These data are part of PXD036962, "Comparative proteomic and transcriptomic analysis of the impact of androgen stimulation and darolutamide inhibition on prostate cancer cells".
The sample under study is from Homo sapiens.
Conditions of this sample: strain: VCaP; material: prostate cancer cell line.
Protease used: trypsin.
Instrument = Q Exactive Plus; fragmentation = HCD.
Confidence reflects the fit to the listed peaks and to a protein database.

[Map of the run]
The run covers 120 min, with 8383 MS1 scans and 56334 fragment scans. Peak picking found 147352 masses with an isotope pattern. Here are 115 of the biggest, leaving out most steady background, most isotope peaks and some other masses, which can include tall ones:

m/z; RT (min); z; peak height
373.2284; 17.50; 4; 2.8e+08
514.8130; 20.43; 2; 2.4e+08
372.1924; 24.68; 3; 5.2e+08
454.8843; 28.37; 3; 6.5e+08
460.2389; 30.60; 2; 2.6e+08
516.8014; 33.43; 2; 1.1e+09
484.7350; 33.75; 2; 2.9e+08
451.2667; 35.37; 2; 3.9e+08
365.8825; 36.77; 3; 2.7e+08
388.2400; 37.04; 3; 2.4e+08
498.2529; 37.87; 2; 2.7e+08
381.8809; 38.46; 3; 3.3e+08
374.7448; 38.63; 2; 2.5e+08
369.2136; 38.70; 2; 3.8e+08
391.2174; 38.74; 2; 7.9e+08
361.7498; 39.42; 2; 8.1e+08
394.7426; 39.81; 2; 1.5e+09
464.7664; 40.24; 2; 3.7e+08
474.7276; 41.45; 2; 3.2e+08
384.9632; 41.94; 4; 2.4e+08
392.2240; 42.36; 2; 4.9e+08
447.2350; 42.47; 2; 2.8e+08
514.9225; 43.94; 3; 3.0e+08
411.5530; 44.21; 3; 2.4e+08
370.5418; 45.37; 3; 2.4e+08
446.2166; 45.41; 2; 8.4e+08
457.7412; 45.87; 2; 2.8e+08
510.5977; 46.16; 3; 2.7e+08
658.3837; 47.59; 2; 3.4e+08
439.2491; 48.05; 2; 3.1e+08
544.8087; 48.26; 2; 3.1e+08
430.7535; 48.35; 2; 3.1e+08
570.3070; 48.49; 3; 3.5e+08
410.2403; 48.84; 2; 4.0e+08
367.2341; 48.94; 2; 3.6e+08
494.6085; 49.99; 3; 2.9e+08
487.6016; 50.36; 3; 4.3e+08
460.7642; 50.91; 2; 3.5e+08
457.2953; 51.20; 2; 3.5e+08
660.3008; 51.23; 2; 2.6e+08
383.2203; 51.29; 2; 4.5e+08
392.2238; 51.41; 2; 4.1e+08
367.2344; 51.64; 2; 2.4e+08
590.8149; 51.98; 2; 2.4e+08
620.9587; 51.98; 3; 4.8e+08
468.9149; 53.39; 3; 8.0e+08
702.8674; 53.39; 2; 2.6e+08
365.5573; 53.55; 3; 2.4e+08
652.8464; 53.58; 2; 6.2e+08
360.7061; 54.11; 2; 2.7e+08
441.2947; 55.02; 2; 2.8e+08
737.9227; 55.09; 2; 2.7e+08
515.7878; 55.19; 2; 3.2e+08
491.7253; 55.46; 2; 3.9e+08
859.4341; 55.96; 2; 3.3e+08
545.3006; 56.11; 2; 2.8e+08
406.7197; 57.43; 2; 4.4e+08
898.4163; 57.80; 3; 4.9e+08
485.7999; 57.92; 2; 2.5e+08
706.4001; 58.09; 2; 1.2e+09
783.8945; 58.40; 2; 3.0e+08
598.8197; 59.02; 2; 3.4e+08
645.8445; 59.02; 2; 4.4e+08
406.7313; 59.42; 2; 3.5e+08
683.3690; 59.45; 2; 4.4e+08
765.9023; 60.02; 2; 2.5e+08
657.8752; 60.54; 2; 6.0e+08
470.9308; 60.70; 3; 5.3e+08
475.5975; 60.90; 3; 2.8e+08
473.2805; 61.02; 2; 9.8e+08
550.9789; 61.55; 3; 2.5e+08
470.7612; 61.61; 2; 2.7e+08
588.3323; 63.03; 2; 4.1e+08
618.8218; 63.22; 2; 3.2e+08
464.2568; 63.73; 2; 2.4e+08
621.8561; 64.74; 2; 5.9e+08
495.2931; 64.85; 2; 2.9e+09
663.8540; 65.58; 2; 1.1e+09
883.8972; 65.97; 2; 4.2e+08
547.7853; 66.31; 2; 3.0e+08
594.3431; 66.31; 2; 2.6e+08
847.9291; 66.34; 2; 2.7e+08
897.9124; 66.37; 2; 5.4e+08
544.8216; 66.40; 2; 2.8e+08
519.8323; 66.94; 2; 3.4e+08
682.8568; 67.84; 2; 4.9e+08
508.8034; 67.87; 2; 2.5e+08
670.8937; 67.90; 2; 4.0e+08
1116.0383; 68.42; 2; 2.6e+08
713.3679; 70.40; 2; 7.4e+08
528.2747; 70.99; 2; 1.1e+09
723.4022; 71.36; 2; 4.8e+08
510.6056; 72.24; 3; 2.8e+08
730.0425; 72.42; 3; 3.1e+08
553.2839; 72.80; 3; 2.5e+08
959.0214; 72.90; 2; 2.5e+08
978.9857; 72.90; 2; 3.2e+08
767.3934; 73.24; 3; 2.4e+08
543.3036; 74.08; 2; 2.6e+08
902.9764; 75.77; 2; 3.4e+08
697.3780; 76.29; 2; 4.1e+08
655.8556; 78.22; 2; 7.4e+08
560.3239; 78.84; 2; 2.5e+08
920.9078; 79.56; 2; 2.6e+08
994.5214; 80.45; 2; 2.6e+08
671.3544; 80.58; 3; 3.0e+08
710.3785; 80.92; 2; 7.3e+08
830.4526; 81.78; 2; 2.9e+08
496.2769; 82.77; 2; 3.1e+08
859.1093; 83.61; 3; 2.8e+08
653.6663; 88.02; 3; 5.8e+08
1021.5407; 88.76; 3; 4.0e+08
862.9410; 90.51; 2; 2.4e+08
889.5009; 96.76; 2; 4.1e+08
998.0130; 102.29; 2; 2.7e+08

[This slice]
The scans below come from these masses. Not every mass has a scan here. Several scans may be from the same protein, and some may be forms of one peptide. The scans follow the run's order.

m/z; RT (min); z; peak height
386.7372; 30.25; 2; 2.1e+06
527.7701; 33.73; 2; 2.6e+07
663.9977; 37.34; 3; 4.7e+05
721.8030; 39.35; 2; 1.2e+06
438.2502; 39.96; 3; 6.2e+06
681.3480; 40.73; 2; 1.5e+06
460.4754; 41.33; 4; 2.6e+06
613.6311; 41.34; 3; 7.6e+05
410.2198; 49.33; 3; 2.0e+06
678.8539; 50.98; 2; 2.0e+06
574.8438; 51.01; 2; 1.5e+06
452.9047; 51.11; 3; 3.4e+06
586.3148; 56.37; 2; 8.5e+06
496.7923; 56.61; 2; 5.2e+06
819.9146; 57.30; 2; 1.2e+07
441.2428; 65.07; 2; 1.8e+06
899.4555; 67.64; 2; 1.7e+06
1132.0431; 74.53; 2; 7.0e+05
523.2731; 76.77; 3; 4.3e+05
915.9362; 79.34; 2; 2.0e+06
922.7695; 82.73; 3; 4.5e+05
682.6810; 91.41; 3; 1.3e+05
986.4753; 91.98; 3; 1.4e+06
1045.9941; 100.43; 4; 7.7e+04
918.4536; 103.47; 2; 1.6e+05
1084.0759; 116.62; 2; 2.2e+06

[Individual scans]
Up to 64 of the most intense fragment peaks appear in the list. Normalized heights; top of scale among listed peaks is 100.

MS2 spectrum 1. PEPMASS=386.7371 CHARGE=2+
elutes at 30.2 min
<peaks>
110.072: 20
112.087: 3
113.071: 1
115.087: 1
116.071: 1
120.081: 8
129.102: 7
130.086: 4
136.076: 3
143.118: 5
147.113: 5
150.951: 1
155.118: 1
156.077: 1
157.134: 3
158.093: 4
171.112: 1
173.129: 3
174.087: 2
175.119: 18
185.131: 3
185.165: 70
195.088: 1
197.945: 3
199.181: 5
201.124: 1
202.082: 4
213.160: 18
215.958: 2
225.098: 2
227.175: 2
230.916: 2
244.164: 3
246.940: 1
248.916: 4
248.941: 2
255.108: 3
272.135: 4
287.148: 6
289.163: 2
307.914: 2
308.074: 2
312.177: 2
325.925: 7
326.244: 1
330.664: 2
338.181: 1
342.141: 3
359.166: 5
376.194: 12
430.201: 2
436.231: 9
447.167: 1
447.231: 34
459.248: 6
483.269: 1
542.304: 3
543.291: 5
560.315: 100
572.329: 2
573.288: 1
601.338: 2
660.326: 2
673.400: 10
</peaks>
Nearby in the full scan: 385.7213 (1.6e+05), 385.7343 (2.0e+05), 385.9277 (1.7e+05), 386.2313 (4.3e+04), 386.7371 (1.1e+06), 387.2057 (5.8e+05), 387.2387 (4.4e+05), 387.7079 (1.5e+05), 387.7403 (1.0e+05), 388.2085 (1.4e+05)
Best candidate: VILASNR (0.99)
Protein: Protein transport protein Sec61 subunit alpha isoform 1 (SEC61A1, P61619) (or a close relative)
Annotation: 175.119 -> y1, 289.163 -> y2, 376.194 -> y3, 447.231 -> y4, 560.315 -> y5, 673.400 -> y6, 213.160 -> b2, 326.244 -> b3, 158.093 -> y1-17, 272.135 -> y2-17, 359.166 -> y3-17, 430.201 -> y4-17, 542.304 -> y5-18, 543.291 -> y5-17, 185.165 -> a2, 157.134 -> LA-28 internal, 174.087 -> SN-28 internal, 185.131 -> LA internal, 199.181 -> IL-28 internal, 202.082 -> SN internal, 227.175 -> IL internal, 112.087 -> immonium R-17

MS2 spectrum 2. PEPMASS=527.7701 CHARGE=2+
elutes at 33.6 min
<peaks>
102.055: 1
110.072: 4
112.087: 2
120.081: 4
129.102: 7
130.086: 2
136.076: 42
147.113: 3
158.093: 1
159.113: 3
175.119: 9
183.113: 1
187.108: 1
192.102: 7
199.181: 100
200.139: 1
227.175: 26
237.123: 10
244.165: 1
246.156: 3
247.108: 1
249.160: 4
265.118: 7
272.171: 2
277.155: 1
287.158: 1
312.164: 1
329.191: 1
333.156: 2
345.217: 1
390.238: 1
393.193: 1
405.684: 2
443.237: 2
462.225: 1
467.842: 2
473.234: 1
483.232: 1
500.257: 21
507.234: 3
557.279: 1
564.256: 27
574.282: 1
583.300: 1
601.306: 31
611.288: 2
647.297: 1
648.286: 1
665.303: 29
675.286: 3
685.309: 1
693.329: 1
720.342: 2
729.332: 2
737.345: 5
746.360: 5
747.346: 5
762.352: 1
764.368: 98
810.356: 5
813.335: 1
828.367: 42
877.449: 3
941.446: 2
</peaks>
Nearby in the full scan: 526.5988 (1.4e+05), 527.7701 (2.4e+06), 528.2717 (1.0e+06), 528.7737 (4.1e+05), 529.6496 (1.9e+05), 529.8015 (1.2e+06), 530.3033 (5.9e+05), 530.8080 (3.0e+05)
Best candidate: LIYTGNM(+15.99)AR (0.99)
Protein: Transmembrane protein 70, mitochondrial (TMEM70, Q9BUB7)
Annotation: 175.119 -> y1, 246.156 -> y2, 393.193 -> y3, 507.234 -> y4, 564.256 -> y5, 665.303 -> y6, 333.156 -> y6^2, 828.367 -> y7, 941.446 -> y8, 227.175 -> b2, 390.238 -> b3, 158.093 -> y1-17, 329.191 -> y3-64, 443.237 -> y4-64, 500.257 -> y5-64, 601.306 -> y6-64, 647.297 -> y6-18, 764.368 -> y7-64, 810.356 -> y7-18, 405.684 -> y7-18^2, 877.449 -> y8-64, 462.225 -> y8-18^2, 199.181 -> a2, 237.123 -> YT-28 internal, 247.108 -> YT-18 internal, 249.160 -> IY-28 internal, 265.118 -> YT internal, 277.155 -> IY internal, 112.087 -> immonium R-17, 136.076 -> immonium Y

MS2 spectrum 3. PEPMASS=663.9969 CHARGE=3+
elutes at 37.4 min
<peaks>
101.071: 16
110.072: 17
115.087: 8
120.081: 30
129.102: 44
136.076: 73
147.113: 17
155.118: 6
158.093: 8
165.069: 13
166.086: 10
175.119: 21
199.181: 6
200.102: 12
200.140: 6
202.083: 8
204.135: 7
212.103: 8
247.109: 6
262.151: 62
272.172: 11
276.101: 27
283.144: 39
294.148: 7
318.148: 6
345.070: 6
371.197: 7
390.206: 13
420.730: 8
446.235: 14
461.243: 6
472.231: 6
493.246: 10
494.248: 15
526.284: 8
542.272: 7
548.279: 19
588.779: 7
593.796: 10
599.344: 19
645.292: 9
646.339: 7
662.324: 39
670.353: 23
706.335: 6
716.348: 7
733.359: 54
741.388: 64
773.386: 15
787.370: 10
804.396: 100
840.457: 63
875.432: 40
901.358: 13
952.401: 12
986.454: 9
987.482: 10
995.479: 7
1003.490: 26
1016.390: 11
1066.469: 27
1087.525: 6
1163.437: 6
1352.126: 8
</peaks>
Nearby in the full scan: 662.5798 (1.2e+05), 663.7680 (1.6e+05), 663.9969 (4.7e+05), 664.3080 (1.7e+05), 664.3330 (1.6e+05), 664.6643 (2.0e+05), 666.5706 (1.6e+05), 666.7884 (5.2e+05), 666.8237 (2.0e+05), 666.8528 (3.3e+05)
Best candidate: KAQEAAAAVM(+15.99)QAAANSAQSR (0.99)
Protein: AT-rich interactive domain-containing protein 1B (ARID1B, Q8NFD5)
Annotation: 175.119 -> y1, 262.151 -> y2, 390.206 -> y3, 461.243 -> y4, 548.279 -> y5, 662.324 -> y6, 733.359 -> y7, 804.396 -> y8, 875.432 -> y9, 1003.490 -> y10, 200.140 -> b2, 670.353 -> b7, 741.388 -> b8, 371.197 -> b8^2, 840.457 -> b9, 420.730 -> b9^2, 987.482 -> b10, 494.248 -> b10^2, 593.796 -> b12^2, 158.093 -> y1-17, 645.292 -> y6-17, 787.370 -> y8-17, 986.454 -> y10-17, 493.246 -> y10-18^2, 200.102 -> AQ internal, 202.083 -> NS internal, 247.109 -> VM(+15.99) internal, 276.101 -> M(+15.99)Q internal, 318.148 -> AVM(+15.99) internal, 101.071 -> immonium Q

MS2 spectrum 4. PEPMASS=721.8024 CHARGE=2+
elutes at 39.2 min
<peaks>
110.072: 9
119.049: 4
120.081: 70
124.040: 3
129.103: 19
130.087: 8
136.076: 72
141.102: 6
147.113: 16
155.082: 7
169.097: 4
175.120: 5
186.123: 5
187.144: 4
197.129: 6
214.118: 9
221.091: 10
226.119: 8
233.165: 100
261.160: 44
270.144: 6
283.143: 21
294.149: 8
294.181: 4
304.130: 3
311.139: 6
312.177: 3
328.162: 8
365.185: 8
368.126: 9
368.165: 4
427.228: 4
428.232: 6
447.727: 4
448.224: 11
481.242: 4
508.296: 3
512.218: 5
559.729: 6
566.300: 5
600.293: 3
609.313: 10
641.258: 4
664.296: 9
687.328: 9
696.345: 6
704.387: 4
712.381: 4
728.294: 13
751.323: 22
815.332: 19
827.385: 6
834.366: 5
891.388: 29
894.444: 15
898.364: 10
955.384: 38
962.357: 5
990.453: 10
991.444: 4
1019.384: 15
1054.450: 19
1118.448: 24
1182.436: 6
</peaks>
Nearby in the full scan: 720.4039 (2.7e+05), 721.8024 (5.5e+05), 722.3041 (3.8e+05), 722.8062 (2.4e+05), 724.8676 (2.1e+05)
Best candidate: LFYGM(+15.99)SSEM(+31.99)AMK (0.55); or LFYGM(+15.99)SSEMAM(+31.99)K (0.30)
Protein: GMP reductase 2 (GMPR2, Q9P2T1)
Annotation (top candidate): 147.113 -> y1, 512.218 -> y4, 641.258 -> y5, 728.294 -> y6, 815.332 -> y7, 962.357 -> y8, 1019.384 -> y9, 1182.436 -> y10, 261.160 -> b2, 481.242 -> b4, 129.103 -> y1-18, 130.087 -> y1-17, 898.364 -> y8-64, 955.384 -> y9-64, 1118.448 -> y10-64, 233.165 -> a2, 221.091 -> YG internal, 283.143 -> FY-28 internal, 311.139 -> FY internal, 368.126 -> YGM(+15.99) internal, 120.081 -> immonium F, 136.076 -> immonium Y

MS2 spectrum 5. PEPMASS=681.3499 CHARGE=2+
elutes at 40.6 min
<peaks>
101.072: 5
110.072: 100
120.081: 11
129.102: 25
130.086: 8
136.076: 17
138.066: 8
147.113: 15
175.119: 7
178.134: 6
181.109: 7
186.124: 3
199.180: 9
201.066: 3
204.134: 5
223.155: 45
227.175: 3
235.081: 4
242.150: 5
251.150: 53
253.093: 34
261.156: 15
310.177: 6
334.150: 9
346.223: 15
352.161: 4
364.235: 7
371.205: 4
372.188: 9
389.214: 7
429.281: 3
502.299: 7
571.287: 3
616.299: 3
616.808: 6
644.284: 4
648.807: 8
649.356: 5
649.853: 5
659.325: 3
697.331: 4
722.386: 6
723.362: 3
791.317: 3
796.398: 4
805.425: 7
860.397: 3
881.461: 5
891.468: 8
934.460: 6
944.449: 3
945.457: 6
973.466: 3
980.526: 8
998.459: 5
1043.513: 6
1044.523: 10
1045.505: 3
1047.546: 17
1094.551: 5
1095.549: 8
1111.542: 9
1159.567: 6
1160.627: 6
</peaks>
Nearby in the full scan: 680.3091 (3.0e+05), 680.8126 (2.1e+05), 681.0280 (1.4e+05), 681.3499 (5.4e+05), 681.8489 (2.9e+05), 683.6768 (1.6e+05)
Best candidate: HLIEM(+15.99)GYLQGGK (0.99)
Protein: N-acylneuraminate cytidylyltransferase (CMAS, Q8NFW8)
Annotation: 147.113 -> y1, 204.134 -> y2, 261.156 -> y3, 389.214 -> y4, 502.299 -> y5, 722.386 -> y7, 998.459 -> y9, 1111.542 -> y10, 251.150 -> b2, 364.235 -> b3, 697.331 -> b6, 860.397 -> b7, 129.102 -> y1-18, 130.086 -> y1-17, 186.124 -> y2-18, 371.205 -> y4-18, 372.188 -> y4-17, 805.425 -> y8-64, 934.460 -> y9-64, 1047.546 -> y10-64, 1160.627 -> y11-64, 346.223 -> b3-18, 796.398 -> b7-64, 223.155 -> a2, 199.180 -> LI-28 internal, 227.175 -> LI internal, 242.150 -> LQ internal, 101.072 -> immonium Q, 110.072 -> immonium H, 136.076 -> immonium Y

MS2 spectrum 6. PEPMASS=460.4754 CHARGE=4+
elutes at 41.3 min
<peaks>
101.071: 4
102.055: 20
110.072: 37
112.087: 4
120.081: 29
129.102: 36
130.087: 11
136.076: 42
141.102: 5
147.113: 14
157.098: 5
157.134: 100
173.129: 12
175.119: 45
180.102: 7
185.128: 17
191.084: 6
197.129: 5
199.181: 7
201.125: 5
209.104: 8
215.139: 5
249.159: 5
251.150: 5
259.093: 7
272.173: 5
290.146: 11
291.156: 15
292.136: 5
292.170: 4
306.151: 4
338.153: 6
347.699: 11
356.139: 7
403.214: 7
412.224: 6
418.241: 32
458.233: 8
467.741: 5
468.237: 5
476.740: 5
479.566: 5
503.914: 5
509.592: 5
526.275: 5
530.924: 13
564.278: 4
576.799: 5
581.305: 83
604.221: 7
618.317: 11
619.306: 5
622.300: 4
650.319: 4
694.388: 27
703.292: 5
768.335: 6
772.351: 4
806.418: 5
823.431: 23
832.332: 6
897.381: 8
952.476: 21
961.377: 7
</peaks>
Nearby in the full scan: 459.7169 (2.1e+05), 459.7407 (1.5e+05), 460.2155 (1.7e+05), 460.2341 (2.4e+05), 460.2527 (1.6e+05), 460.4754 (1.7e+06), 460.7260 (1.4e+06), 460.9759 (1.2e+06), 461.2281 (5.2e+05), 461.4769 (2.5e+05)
Best candidate: AIM(+15.99)AHM(+15.99)TVEEIYKDR (0.99)
Protein: Flotillin-1 (FLOT1, O75955)
Annotation: 175.119 -> y1, 290.146 -> y2, 418.241 -> y3, 581.305 -> y4, 291.156 -> y4^2, 694.388 -> y5, 347.699 -> y5^2, 823.431 -> y6, 952.476 -> y7, 476.740 -> y7^2, 526.275 -> y8^2, 576.799 -> y9^2, 650.319 -> y10^2, 479.566 -> y11^3, 185.128 -> b2, 564.278 -> y4-17, 403.214 -> y6-18^2, 618.317 -> y10-64^2, 157.134 -> a2, 173.129 -> TV-28 internal, 201.125 -> TV internal, 209.104 -> AH internal, 259.093 -> EE internal, 356.139 -> M(+15.99)AH internal, 102.055 -> immonium E, 110.072 -> immonium H, 112.087 -> immonium R-17, 136.076 -> immonium Y

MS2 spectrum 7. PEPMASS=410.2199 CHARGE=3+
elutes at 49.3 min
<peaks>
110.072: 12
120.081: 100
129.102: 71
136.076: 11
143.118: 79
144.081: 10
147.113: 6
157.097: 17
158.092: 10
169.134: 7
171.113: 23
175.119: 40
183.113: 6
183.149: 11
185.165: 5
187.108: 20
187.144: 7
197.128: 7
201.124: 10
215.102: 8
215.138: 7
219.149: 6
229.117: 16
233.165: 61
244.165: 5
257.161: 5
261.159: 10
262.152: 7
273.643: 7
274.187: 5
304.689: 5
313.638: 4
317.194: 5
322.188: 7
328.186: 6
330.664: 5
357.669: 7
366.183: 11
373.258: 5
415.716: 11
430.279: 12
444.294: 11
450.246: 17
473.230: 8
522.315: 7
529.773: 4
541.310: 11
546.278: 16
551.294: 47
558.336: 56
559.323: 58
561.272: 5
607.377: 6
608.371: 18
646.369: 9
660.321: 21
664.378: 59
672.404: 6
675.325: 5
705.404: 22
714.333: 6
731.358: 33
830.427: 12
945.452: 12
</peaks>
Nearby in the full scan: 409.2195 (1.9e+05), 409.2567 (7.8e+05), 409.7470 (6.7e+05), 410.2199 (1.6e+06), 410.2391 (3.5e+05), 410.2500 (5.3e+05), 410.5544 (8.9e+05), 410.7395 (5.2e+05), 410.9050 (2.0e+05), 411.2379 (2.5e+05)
Best candidate: AVLDVANHFSR (0.99)
Protein: Peroxisomal membrane protein PEX13 (PEX13, Q92968)
Annotation: 175.119 -> y1, 262.152 -> y2, 546.278 -> y4, 273.643 -> y4^2, 660.321 -> y5, 330.664 -> y5^2, 731.358 -> y6, 366.183 -> y6^2, 830.427 -> y7, 415.716 -> y7^2, 945.452 -> y8, 473.230 -> y8^2, 529.773 -> y9^2, 171.113 -> b2, 158.092 -> y1-17, 714.333 -> y6-17, 357.669 -> y6-17^2, 143.118 -> a2, 328.186 -> VLD internal, 110.072 -> immonium H, 120.081 -> immonium F
Another precursor seems to contribute: FIEIAAR, 2+, precursor 410.24. Ions: 261.159 -> b2, 317.194 -> y3, 430.279 -> y4, 559.323 -> y5, 672.404 -> y6

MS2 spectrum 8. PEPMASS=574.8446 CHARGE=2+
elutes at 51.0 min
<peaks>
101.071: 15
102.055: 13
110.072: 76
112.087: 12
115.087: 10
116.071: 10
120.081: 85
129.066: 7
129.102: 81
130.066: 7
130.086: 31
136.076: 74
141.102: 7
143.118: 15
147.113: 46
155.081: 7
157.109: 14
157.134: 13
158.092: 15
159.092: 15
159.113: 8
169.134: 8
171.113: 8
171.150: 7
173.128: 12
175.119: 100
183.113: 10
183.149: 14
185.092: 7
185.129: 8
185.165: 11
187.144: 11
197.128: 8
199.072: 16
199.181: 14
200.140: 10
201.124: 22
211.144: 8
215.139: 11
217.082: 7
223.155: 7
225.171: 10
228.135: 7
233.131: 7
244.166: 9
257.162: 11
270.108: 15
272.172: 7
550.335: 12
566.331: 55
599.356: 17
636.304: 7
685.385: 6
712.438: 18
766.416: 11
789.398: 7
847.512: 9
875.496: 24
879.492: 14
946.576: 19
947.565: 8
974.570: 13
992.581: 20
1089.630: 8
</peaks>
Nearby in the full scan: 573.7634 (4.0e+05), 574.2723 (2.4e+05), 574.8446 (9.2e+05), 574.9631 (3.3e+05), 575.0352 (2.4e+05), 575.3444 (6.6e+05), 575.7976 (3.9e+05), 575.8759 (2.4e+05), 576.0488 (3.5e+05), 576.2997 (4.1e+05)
Best candidate: RLISELYVR (0.99)
Protein: Cytochrome c oxidase assembly protein COX18, mitochondrial (COX18, Q8N8Q8)
Annotation: 175.119 -> y1, 550.335 -> y4, 766.416 -> y6, 879.492 -> y7, 992.581 -> y8, 599.356 -> b5, 712.438 -> b6, 875.496 -> b7, 974.570 -> b8, 157.109 -> y1-18, 158.092 -> y1-17, 257.162 -> y2-17, 847.512 -> a7, 946.576 -> a8, 566.331 -> p-17^2, 102.055 -> immonium E, 112.087 -> immonium R-17, 136.076 -> immonium Y

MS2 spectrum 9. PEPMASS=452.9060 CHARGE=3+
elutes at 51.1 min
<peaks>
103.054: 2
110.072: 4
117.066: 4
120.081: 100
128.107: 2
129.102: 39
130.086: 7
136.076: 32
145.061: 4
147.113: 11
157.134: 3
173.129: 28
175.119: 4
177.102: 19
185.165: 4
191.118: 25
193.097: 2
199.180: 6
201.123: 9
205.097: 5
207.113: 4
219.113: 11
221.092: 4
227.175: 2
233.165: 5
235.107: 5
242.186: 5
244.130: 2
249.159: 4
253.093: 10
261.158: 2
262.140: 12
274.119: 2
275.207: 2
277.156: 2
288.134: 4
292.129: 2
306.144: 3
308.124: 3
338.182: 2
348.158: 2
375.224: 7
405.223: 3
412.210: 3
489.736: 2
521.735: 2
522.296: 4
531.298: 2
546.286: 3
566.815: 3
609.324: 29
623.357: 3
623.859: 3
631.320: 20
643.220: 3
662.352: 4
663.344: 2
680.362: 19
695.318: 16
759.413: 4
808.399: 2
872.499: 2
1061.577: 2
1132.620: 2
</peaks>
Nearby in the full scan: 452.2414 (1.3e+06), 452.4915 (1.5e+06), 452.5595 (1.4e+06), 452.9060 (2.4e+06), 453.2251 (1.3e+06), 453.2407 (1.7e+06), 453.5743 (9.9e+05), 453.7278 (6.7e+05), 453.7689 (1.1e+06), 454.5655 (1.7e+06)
Best candidate: SGYLLKPEFM(+15.99)R (0.95)
Protein: 1-phosphatidylinositol 4,5-bisphosphate phosphodiesterase beta-3 (PLCB3, Q01970)
Annotation: 175.119 -> y1, 695.318 -> y5, 412.210 -> y6^2, 145.061 -> b2, 308.124 -> b3, 405.223 -> y3-64, 631.320 -> y5-64, 759.413 -> y6-64, 872.499 -> y7-64, 117.066 -> a2, 120.081 -> immonium F, 136.076 -> immonium Y

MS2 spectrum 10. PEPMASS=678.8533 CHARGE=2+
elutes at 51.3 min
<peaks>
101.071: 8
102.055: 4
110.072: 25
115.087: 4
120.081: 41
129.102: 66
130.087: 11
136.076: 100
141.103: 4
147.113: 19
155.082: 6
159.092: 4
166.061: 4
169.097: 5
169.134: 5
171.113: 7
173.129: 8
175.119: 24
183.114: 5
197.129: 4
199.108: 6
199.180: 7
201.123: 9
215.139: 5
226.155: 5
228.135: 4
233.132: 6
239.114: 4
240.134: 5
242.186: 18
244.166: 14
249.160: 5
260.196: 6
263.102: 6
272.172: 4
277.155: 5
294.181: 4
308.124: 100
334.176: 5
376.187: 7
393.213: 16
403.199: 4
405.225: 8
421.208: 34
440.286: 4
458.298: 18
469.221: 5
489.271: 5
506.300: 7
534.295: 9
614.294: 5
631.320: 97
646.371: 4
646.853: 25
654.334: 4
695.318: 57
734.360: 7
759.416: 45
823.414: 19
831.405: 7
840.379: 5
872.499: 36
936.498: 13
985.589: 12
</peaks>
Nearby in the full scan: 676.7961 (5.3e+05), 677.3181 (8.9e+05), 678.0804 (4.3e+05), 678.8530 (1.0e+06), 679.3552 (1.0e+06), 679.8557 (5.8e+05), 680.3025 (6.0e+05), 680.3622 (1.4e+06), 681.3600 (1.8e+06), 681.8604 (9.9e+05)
Same neutral mass as scan 9, at another charge and at about the same time. Recurring here: scan 9's b3, y1 and y5.
Best candidate: SGYLLKPEFM(+15.99)R (0.99)
Protein: 1-phosphatidylinositol 4,5-bisphosphate phosphodiesterase beta-3 (PLCB3, Q01970)
Annotation: 175.119 -> y1, 469.221 -> y3, 695.318 -> y5, 823.414 -> y6, 936.498 -> y7, 308.124 -> b3, 421.208 -> b4, 534.295 -> b5, 405.225 -> y3-64, 631.320 -> y5-64, 759.416 -> y6-64, 872.499 -> y7-64, 985.589 -> y8-64, 403.199 -> b4-18, 393.213 -> a4, 506.300 -> a5, 646.853 -> p-64^2, 334.176 -> GYL internal, 102.055 -> immonium E, 120.081 -> immonium F, 136.076 -> immonium Y

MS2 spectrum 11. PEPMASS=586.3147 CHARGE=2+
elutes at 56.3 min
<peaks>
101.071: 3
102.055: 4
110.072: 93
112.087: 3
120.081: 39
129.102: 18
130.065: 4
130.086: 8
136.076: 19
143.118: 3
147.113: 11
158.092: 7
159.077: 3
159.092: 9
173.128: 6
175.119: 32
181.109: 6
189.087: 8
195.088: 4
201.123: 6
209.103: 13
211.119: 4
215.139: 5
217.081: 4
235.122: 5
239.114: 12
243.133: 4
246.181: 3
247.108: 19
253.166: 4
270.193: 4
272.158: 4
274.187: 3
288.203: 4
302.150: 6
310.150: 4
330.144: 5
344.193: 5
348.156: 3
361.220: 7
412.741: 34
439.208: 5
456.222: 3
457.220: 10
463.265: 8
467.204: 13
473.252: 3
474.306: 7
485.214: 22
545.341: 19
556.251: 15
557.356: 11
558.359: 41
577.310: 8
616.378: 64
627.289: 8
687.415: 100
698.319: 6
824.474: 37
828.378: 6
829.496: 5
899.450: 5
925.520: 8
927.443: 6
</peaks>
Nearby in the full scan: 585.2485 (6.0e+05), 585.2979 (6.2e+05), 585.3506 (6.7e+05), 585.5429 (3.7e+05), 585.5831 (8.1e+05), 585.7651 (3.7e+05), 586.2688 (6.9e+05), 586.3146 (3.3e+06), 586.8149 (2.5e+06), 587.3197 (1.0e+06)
Best candidate: (+27.99)-FATHAAALSVR (0.85)
Protein: Splicing factor, proline- and glutamine-rich (SFPQ, P23246)
Annotation: 175.119 -> y1, 274.187 -> y2, 361.220 -> y3, 474.306 -> y4, 545.341 -> y5, 616.378 -> y6, 687.415 -> y7, 824.474 -> y8, 412.741 -> y8^2, 925.520 -> y9, 463.265 -> y9^2, 247.108 -> b2, 348.156 -> b3, 485.214 -> b4, 556.251 -> b5, 627.289 -> b6, 698.319 -> b7, 158.092 -> y1-17, 344.193 -> y3-17, 330.144 -> b3-18, 467.204 -> b4-18, 457.220 -> a4, 577.310 -> p-18^2, 173.128 -> LS-28 internal, 181.109 -> HA-28 internal, 201.123 -> LS internal, 209.103 -> HA internal, 211.119 -> TH-28 internal, 239.114 -> TH internal, 272.158 -> ALS internal, 310.150 -> ATH internal, 110.072 -> immonium H, 112.087 -> immonium R-17, 120.081 -> immonium F

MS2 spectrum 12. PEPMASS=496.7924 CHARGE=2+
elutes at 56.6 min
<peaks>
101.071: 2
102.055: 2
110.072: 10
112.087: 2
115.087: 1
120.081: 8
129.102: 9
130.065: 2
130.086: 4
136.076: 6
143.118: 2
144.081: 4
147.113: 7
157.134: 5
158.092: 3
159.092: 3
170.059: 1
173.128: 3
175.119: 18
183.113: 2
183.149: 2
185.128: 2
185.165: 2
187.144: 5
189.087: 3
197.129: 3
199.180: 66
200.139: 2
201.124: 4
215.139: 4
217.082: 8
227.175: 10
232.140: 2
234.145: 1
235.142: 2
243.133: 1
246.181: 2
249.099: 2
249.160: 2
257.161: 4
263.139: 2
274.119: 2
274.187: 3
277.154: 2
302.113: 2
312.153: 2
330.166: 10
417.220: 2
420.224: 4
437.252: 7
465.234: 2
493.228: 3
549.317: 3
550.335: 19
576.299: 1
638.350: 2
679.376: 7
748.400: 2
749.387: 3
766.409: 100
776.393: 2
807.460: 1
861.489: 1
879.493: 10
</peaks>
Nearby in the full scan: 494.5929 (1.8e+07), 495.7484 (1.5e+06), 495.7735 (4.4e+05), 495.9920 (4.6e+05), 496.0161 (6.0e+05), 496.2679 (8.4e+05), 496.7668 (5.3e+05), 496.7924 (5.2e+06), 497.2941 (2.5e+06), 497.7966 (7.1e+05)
Against scan 8, the neutral mass is about 156.10 Da lighter. Shared peaks include scan 8's y1, y4, y6 and y7.
Best candidate: LISELYVR (0.99)
Protein: Cytochrome c oxidase assembly protein COX18, mitochondrial (COX18, Q8N8Q8)
Annotation: 175.119 -> y1, 274.187 -> y2, 437.252 -> y3, 550.335 -> y4, 679.376 -> y5, 766.409 -> y6, 879.493 -> y7, 227.175 -> b2, 158.092 -> y1-17, 257.161 -> y2-17, 420.224 -> y3-17, 748.400 -> y6-18, 749.387 -> y6-17, 861.489 -> y7-18, 199.180 -> a2, 173.128 -> IS-28 internal, 183.113 -> IS-18 internal, 189.087 -> SE-28 internal, 201.124 -> IS internal, 215.139 -> EL-28 internal, 217.082 -> SE internal, 235.142 -> YV-28 internal, 243.133 -> EL internal, 249.160 -> LY-28 internal, 263.139 -> YV internal, 277.154 -> LY internal, 312.153 -> ISE-18 internal, 330.166 -> ISE internal, 493.228 -> SELY internal, 102.055 -> immonium E, 112.087 -> immonium R-17, 136.076 -> immonium Y

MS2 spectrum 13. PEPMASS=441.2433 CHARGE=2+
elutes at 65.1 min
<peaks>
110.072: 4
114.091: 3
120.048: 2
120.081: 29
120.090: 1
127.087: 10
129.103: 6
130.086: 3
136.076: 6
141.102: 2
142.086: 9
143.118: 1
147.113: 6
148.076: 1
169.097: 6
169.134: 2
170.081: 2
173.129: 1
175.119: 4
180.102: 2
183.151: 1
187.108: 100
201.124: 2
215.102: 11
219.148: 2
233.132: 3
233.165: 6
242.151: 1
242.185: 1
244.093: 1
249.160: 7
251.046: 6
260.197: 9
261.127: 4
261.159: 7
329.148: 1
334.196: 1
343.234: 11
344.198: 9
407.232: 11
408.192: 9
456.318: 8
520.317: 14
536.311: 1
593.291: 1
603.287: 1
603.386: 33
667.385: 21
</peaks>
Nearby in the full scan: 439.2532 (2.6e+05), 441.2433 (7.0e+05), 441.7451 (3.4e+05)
Best candidate: DVFLM(+15.99)LK (0.99)
Protein: Kinesin-like protein KIF2A (KIF2A, O00139)
Annotation: 147.113 -> y1, 260.197 -> y2, 407.232 -> y3, 520.317 -> y4, 667.385 -> y5, 334.196 -> y5^2, 215.102 -> b2, 129.103 -> y1-18, 130.086 -> y1-17, 242.185 -> y2-18, 343.234 -> y3-64, 456.318 -> y4-64, 603.386 -> y5-64, 187.108 -> a2, 233.132 -> LM(+15.99)-28 internal, 233.165 -> FL-28 internal, 261.127 -> LM(+15.99) internal, 261.159 -> FL internal, 408.192 -> FLM(+15.99) internal, 120.081 -> immonium F

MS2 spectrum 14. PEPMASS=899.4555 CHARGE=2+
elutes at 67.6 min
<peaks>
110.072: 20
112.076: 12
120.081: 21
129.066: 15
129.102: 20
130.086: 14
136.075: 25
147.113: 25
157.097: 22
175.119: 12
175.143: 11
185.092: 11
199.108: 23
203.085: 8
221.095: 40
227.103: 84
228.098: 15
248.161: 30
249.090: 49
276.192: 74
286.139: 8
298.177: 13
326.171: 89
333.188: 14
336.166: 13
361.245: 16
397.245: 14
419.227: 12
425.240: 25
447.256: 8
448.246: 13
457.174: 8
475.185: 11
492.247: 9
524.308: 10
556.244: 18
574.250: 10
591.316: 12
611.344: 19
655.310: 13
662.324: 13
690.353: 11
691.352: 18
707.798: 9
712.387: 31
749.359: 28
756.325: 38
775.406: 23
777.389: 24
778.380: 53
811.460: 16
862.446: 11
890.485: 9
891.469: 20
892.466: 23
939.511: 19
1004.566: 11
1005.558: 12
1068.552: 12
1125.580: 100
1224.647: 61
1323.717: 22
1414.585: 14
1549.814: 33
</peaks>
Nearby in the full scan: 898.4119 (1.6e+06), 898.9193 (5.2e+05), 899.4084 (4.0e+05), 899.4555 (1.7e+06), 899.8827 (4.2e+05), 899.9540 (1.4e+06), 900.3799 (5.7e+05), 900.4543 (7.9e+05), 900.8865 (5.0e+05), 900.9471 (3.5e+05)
Best candidate: no peptide assigned

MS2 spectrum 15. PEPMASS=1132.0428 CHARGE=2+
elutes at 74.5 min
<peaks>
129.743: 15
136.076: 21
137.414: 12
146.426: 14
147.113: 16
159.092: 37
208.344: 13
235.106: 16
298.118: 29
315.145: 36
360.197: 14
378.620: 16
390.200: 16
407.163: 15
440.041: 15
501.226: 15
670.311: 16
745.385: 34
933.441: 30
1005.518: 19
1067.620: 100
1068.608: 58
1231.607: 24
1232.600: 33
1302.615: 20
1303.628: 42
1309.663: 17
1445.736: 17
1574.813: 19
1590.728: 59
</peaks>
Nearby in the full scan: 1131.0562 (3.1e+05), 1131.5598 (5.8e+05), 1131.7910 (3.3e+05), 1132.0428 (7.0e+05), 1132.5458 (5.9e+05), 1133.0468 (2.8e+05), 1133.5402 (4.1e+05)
Best candidate: unknown

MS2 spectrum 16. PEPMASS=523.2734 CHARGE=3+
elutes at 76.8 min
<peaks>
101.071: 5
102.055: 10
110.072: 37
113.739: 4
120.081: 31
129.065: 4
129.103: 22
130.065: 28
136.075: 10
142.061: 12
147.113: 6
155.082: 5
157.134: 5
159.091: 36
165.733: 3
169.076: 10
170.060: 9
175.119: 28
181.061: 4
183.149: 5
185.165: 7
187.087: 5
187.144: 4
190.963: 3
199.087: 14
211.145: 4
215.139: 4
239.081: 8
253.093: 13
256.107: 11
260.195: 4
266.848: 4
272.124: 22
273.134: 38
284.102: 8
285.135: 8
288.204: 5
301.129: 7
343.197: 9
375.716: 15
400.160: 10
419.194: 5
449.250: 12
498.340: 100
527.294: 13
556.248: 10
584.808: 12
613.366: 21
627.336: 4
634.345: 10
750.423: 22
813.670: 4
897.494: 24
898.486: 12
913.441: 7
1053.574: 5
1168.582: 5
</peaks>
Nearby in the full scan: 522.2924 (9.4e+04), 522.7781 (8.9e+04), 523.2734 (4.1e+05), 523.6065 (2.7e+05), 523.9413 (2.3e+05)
Best candidate: NWVDGVFHDPILR (0.98)
Protein: Iroquois-class homeodomain protein IRX-4 (IRX4, P78413)
Annotation: 175.119 -> y1, 288.204 -> y2, 498.340 -> y4, 613.366 -> y5, 750.423 -> y6, 375.716 -> y6^2, 897.494 -> y7, 449.250 -> y7^2, 1053.574 -> y9, 527.294 -> y9^2, 584.808 -> y10^2, 634.345 -> y11^2, 301.129 -> b2, 284.102 -> b2-17, 273.134 -> a2, 183.149 -> PI-28 internal, 211.145 -> PI internal, 253.093 -> HD internal, 272.124 -> VDG internal, 285.135 -> FH internal, 400.160 -> FHD internal, 419.194 -> DGVF internal, 110.072 -> immonium H, 120.081 -> immonium F, 159.091 -> immonium W

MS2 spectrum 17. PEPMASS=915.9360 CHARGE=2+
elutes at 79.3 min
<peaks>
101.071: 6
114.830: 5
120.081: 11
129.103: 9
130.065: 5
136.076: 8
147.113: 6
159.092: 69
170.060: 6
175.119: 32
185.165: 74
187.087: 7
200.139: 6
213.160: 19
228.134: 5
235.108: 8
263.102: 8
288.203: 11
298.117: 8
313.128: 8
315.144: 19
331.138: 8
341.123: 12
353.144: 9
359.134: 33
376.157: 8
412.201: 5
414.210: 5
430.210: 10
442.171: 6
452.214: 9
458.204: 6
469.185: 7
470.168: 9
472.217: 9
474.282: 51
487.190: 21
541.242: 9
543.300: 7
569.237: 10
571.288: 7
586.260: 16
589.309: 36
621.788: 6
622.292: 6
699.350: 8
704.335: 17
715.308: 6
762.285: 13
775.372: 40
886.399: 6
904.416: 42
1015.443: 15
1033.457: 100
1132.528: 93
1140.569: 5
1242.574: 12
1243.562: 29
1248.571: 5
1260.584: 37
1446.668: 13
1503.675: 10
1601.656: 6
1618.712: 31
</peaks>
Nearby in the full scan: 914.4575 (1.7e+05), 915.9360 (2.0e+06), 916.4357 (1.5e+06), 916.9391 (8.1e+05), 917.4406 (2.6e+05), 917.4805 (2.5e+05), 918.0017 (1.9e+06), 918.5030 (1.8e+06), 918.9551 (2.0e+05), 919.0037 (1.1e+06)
Best candidate: unassigned

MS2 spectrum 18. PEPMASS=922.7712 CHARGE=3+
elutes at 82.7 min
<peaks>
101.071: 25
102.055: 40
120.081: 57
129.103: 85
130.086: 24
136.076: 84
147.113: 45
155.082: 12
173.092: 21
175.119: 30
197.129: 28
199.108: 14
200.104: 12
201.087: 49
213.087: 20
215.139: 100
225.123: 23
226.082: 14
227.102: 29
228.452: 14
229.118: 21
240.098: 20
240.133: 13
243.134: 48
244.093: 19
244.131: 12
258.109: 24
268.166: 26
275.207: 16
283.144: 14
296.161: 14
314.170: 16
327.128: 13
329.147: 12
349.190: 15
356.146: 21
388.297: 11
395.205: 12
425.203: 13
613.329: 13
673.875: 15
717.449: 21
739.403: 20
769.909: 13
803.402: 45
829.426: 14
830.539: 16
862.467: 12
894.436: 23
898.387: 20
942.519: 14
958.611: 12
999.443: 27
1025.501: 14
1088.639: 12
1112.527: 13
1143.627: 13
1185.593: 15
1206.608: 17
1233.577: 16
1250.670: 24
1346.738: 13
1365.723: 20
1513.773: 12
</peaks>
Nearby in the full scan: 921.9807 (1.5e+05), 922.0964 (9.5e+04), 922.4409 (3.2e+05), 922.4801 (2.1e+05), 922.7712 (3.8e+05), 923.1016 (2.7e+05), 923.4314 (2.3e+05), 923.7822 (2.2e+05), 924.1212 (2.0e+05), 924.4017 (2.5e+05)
Best candidate: ELAEQYENEM(+15.99)FDYEQLSELLKK isolated at M+1 (0.85)
Protein: Dedicator of cytokinesis protein 1 (DOCK1, Q14185)
Annotation: 147.113 -> y1, 275.207 -> y2, 388.297 -> y3, 717.449 -> y6, 830.539 -> y7, 958.611 -> y8, 1365.723 -> y11, 243.134 -> b2, 314.170 -> b3, 129.103 -> y1-18, 130.086 -> y1-17, 225.123 -> b2-18, 296.161 -> b3-18, 425.203 -> b4-18, 102.055 -> a1, 215.139 -> a2, 329.147 -> AEQ internal, 101.071 -> immonium Q, 120.081 -> immonium F, 136.076 -> immonium Y

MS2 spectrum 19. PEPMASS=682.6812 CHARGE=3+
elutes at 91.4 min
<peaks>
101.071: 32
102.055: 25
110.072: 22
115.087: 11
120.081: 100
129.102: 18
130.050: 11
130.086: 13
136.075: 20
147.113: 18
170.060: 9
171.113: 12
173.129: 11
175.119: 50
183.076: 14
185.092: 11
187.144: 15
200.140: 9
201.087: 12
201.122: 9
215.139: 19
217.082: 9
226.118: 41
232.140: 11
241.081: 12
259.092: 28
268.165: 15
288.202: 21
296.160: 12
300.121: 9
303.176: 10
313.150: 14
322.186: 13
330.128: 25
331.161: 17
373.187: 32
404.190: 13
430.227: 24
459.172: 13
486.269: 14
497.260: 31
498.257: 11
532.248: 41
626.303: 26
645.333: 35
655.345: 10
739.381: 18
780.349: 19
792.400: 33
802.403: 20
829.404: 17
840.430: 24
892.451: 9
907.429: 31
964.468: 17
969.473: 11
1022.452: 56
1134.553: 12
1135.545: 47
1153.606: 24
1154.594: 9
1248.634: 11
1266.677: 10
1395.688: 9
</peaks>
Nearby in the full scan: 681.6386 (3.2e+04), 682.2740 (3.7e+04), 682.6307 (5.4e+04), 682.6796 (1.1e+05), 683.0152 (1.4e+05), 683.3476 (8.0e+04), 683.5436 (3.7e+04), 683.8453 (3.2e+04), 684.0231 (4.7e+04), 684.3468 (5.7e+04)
Best candidate: (+27.99)-TEAEIAHIALETLEGHQR (0.90)
Protein: Flotillin-1 (FLOT1, O75955)
Annotation: 175.119 -> y1, 303.176 -> y2, 497.260 -> y4, 626.303 -> y5, 739.381 -> y6, 840.430 -> y7, 969.473 -> y8, 1153.606 -> y10, 1266.677 -> y11, 130.050 -> b1, 259.092 -> b2, 330.128 -> b3, 459.172 -> b4, 780.349 -> b7, 964.468 -> b9, 241.081 -> b2-18, 102.055 -> a1, 322.186 -> IAH internal, 101.071 -> immonium Q, 110.072 -> immonium H

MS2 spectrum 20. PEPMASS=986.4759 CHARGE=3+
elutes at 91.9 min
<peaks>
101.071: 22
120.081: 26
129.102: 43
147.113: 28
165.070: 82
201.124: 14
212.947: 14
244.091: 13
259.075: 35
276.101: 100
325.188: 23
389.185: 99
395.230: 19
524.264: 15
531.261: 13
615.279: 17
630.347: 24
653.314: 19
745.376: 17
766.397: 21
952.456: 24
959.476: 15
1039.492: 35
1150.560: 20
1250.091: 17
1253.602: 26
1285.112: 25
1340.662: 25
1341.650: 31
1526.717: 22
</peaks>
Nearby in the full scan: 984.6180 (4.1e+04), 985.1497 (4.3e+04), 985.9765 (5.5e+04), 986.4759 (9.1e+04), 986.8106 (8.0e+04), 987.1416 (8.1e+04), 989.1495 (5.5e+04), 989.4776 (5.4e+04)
Best candidate: M(+15.99)QLAAESLQEADKWSTLSADIEETFK (0.99)
Protein: Conserved oligomeric Golgi complex subunit 7 (COG7, P83436)
Annotation: 147.113 -> y1, 395.230 -> y3, 524.264 -> y4, 653.314 -> y5, 766.397 -> y6, 952.456 -> y8, 1039.492 -> y9, 1253.602 -> y11, 1340.662 -> y12, 1526.717 -> y13, 1285.112 -> y23^2, 1341.650 -> y24^2, 276.101 -> b2, 389.185 -> b3, 531.261 -> b5, 129.102 -> y1-18, 259.075 -> b2-17, 325.188 -> b3-64, 201.124 -> SL internal, 101.071 -> immonium Q, 120.081 -> immonium F

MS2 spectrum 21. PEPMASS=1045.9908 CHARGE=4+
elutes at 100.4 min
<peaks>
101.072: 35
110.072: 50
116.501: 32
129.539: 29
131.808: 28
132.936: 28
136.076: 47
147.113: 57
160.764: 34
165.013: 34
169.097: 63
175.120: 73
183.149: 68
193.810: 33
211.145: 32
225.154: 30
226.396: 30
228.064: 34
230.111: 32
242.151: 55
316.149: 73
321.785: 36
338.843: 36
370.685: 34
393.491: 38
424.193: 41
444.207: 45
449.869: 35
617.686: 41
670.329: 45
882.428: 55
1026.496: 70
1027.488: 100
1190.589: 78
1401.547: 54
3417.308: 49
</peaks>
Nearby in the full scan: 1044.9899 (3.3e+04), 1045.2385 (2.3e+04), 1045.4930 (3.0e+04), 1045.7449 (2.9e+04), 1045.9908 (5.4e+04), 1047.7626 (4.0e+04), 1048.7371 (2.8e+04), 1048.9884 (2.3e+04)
Best candidate: no confident match

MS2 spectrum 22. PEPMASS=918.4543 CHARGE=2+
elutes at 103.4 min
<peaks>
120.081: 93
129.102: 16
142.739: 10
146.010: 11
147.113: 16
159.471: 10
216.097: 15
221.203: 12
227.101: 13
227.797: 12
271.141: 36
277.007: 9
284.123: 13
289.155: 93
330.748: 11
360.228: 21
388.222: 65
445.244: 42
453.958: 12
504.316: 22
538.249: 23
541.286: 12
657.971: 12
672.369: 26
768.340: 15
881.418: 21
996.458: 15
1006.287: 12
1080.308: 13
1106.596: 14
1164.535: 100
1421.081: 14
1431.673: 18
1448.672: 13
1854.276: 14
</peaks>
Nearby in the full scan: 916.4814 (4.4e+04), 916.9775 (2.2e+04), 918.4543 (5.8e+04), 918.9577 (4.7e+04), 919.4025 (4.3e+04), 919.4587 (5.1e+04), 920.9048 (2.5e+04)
Best candidate: (+27.99)-LFVGNLPADITEDEFK (0.90)
Protein: Splicing factor, proline- and glutamine-rich (SFPQ, P23246)
Annotation: 147.113 -> y1, 538.249 -> y4, 768.340 -> y6, 881.418 -> y7, 996.458 -> y8, 1164.535 -> y10, 1448.672 -> y13, 289.155 -> b2, 388.222 -> b3, 445.244 -> b4, 672.369 -> b6, 129.102 -> y1-18, 1431.673 -> y13-17, 271.141 -> b2-18, 360.228 -> a3, 284.123 -> PAD internal, 120.081 -> immonium F

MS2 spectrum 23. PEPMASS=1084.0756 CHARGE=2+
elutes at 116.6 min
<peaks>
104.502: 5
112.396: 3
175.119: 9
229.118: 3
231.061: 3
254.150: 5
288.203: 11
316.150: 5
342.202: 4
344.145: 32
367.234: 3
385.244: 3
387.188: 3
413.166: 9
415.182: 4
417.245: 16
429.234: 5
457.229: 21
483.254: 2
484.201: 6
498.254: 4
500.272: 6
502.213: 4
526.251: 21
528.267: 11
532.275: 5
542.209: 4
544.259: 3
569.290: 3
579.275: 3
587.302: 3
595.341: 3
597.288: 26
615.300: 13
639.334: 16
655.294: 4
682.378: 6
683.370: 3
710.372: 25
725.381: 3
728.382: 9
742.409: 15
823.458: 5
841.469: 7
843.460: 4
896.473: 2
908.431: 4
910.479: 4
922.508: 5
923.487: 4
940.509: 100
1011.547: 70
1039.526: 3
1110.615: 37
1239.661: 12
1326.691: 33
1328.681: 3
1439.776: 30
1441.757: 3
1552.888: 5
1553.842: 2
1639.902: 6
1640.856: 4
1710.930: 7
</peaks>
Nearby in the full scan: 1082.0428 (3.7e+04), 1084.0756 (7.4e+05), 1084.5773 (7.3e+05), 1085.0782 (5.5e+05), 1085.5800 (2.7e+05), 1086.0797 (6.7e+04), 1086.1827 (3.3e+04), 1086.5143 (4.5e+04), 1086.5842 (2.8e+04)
Best candidate: DDLIASILSEVAPTPLDELR (0.99)
Protein: 1-phosphatidylinositol 4,5-bisphosphate phosphodiesterase beta-3 (PLCB3, Q01970)
Annotation: 175.119 -> y1, 288.203 -> y2, 417.245 -> y3, 532.275 -> y4, 742.409 -> y6, 843.460 -> y7, 940.509 -> y8, 1011.547 -> y9, 1110.615 -> y10, 1239.661 -> y11, 1326.691 -> y12, 1439.776 -> y13, 1639.902 -> y15, 1710.930 -> y16, 231.061 -> b2, 344.145 -> b3, 457.229 -> b4, 528.267 -> b5, 615.300 -> b6, 728.382 -> b7, 841.469 -> b8, 725.381 -> y6-17, 922.508 -> y8-18, 923.487 -> y8-17, 597.288 -> b6-18, 710.372 -> b7-18, 823.458 -> b8-18, 1039.526 -> b10-18, 316.150 -> a3, 429.234 -> a4, 500.272 -> a5, 587.302 -> a6, 229.118 -> DL internal, 342.202 -> DLI internal, 385.244 -> LIAS internal, 387.188 -> SEVA internal

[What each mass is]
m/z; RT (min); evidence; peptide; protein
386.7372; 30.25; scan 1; VILASNR; SEC61A1 (or a close relative)
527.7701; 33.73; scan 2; LIYTGNM(+15.99)AR; TMEM70
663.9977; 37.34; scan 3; KAQEAAAAVM(+15.99)QAAANSAQSR; ARID1B
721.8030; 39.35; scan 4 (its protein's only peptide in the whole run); LFYGM(+15.99)SSEM(+31.99)AMK (site uncertain); GMPR2 (rests on one peptide)
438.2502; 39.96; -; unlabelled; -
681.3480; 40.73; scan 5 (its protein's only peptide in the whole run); HLIEM(+15.99)GYLQGGK; CMAS (rests on one peptide)
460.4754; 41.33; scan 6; AIM(+15.99)AHM(+15.99)TVEEIYKDR; FLOT1
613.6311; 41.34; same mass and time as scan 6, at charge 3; AIM(+15.99)AHM(+15.99)TVEEIYKDR; FLOT1
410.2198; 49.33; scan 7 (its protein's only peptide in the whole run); AVLDVANHFSR; PEX13 (rests on one peptide)
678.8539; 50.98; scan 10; SGYLLKPEFM(+15.99)R; PLCB3
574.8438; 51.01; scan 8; RLISELYVR; COX18
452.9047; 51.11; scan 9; SGYLLKPEFM(+15.99)R; PLCB3
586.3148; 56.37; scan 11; (+27.99)-FATHAAALSVR; SFPQ
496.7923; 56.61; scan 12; LISELYVR; COX18
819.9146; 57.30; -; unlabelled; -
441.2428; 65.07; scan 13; DVFLM(+15.99)LK; KIF2A
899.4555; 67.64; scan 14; unlabelled; -
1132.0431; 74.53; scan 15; unlabelled; -
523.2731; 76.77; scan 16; NWVDGVFHDPILR; IRX4
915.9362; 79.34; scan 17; unlabelled; -
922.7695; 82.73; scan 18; ELAEQYENEM(+15.99)FDYEQLSELLKK isolated at M+1; DOCK1
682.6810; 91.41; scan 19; (+27.99)-TEAEIAHIALETLEGHQR; FLOT1
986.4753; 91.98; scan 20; M(+15.99)QLAAESLQEADKWSTLSADIEETFK; COG7
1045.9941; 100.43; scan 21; unlabelled; -
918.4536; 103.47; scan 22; (+27.99)-LFVGNLPADITEDEFK; SFPQ
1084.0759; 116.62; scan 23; DDLIASILSEVAPTPLDELR; PLCB3

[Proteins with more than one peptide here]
- Scans 6 and 19: 2 peptides of Flotillin-1 (FLOT1, O75955). These scans cover residues 92-124 of its 427 residues.
- Scans 8 and 12: 2 peptides of Cytochrome c oxidase assembly protein COX18, mitochondrial (COX18, Q8N8Q8). These scans cover residues 154-162 of its 333 residues.
- Scans 9, 10 and 23: 2 peptides of 1-phosphatidylinositol 4,5-bisphosphate phosphodiesterase beta-3 (PLCB3, Q01970). These scans cover residues 696-706 and 939-958 of its 1234 residues.
- Scans 11 and 22: 2 peptides of Splicing factor, proline- and glutamine-rich (SFPQ, P23246). These scans cover residues 299-314 and 366-376 of its 707 residues.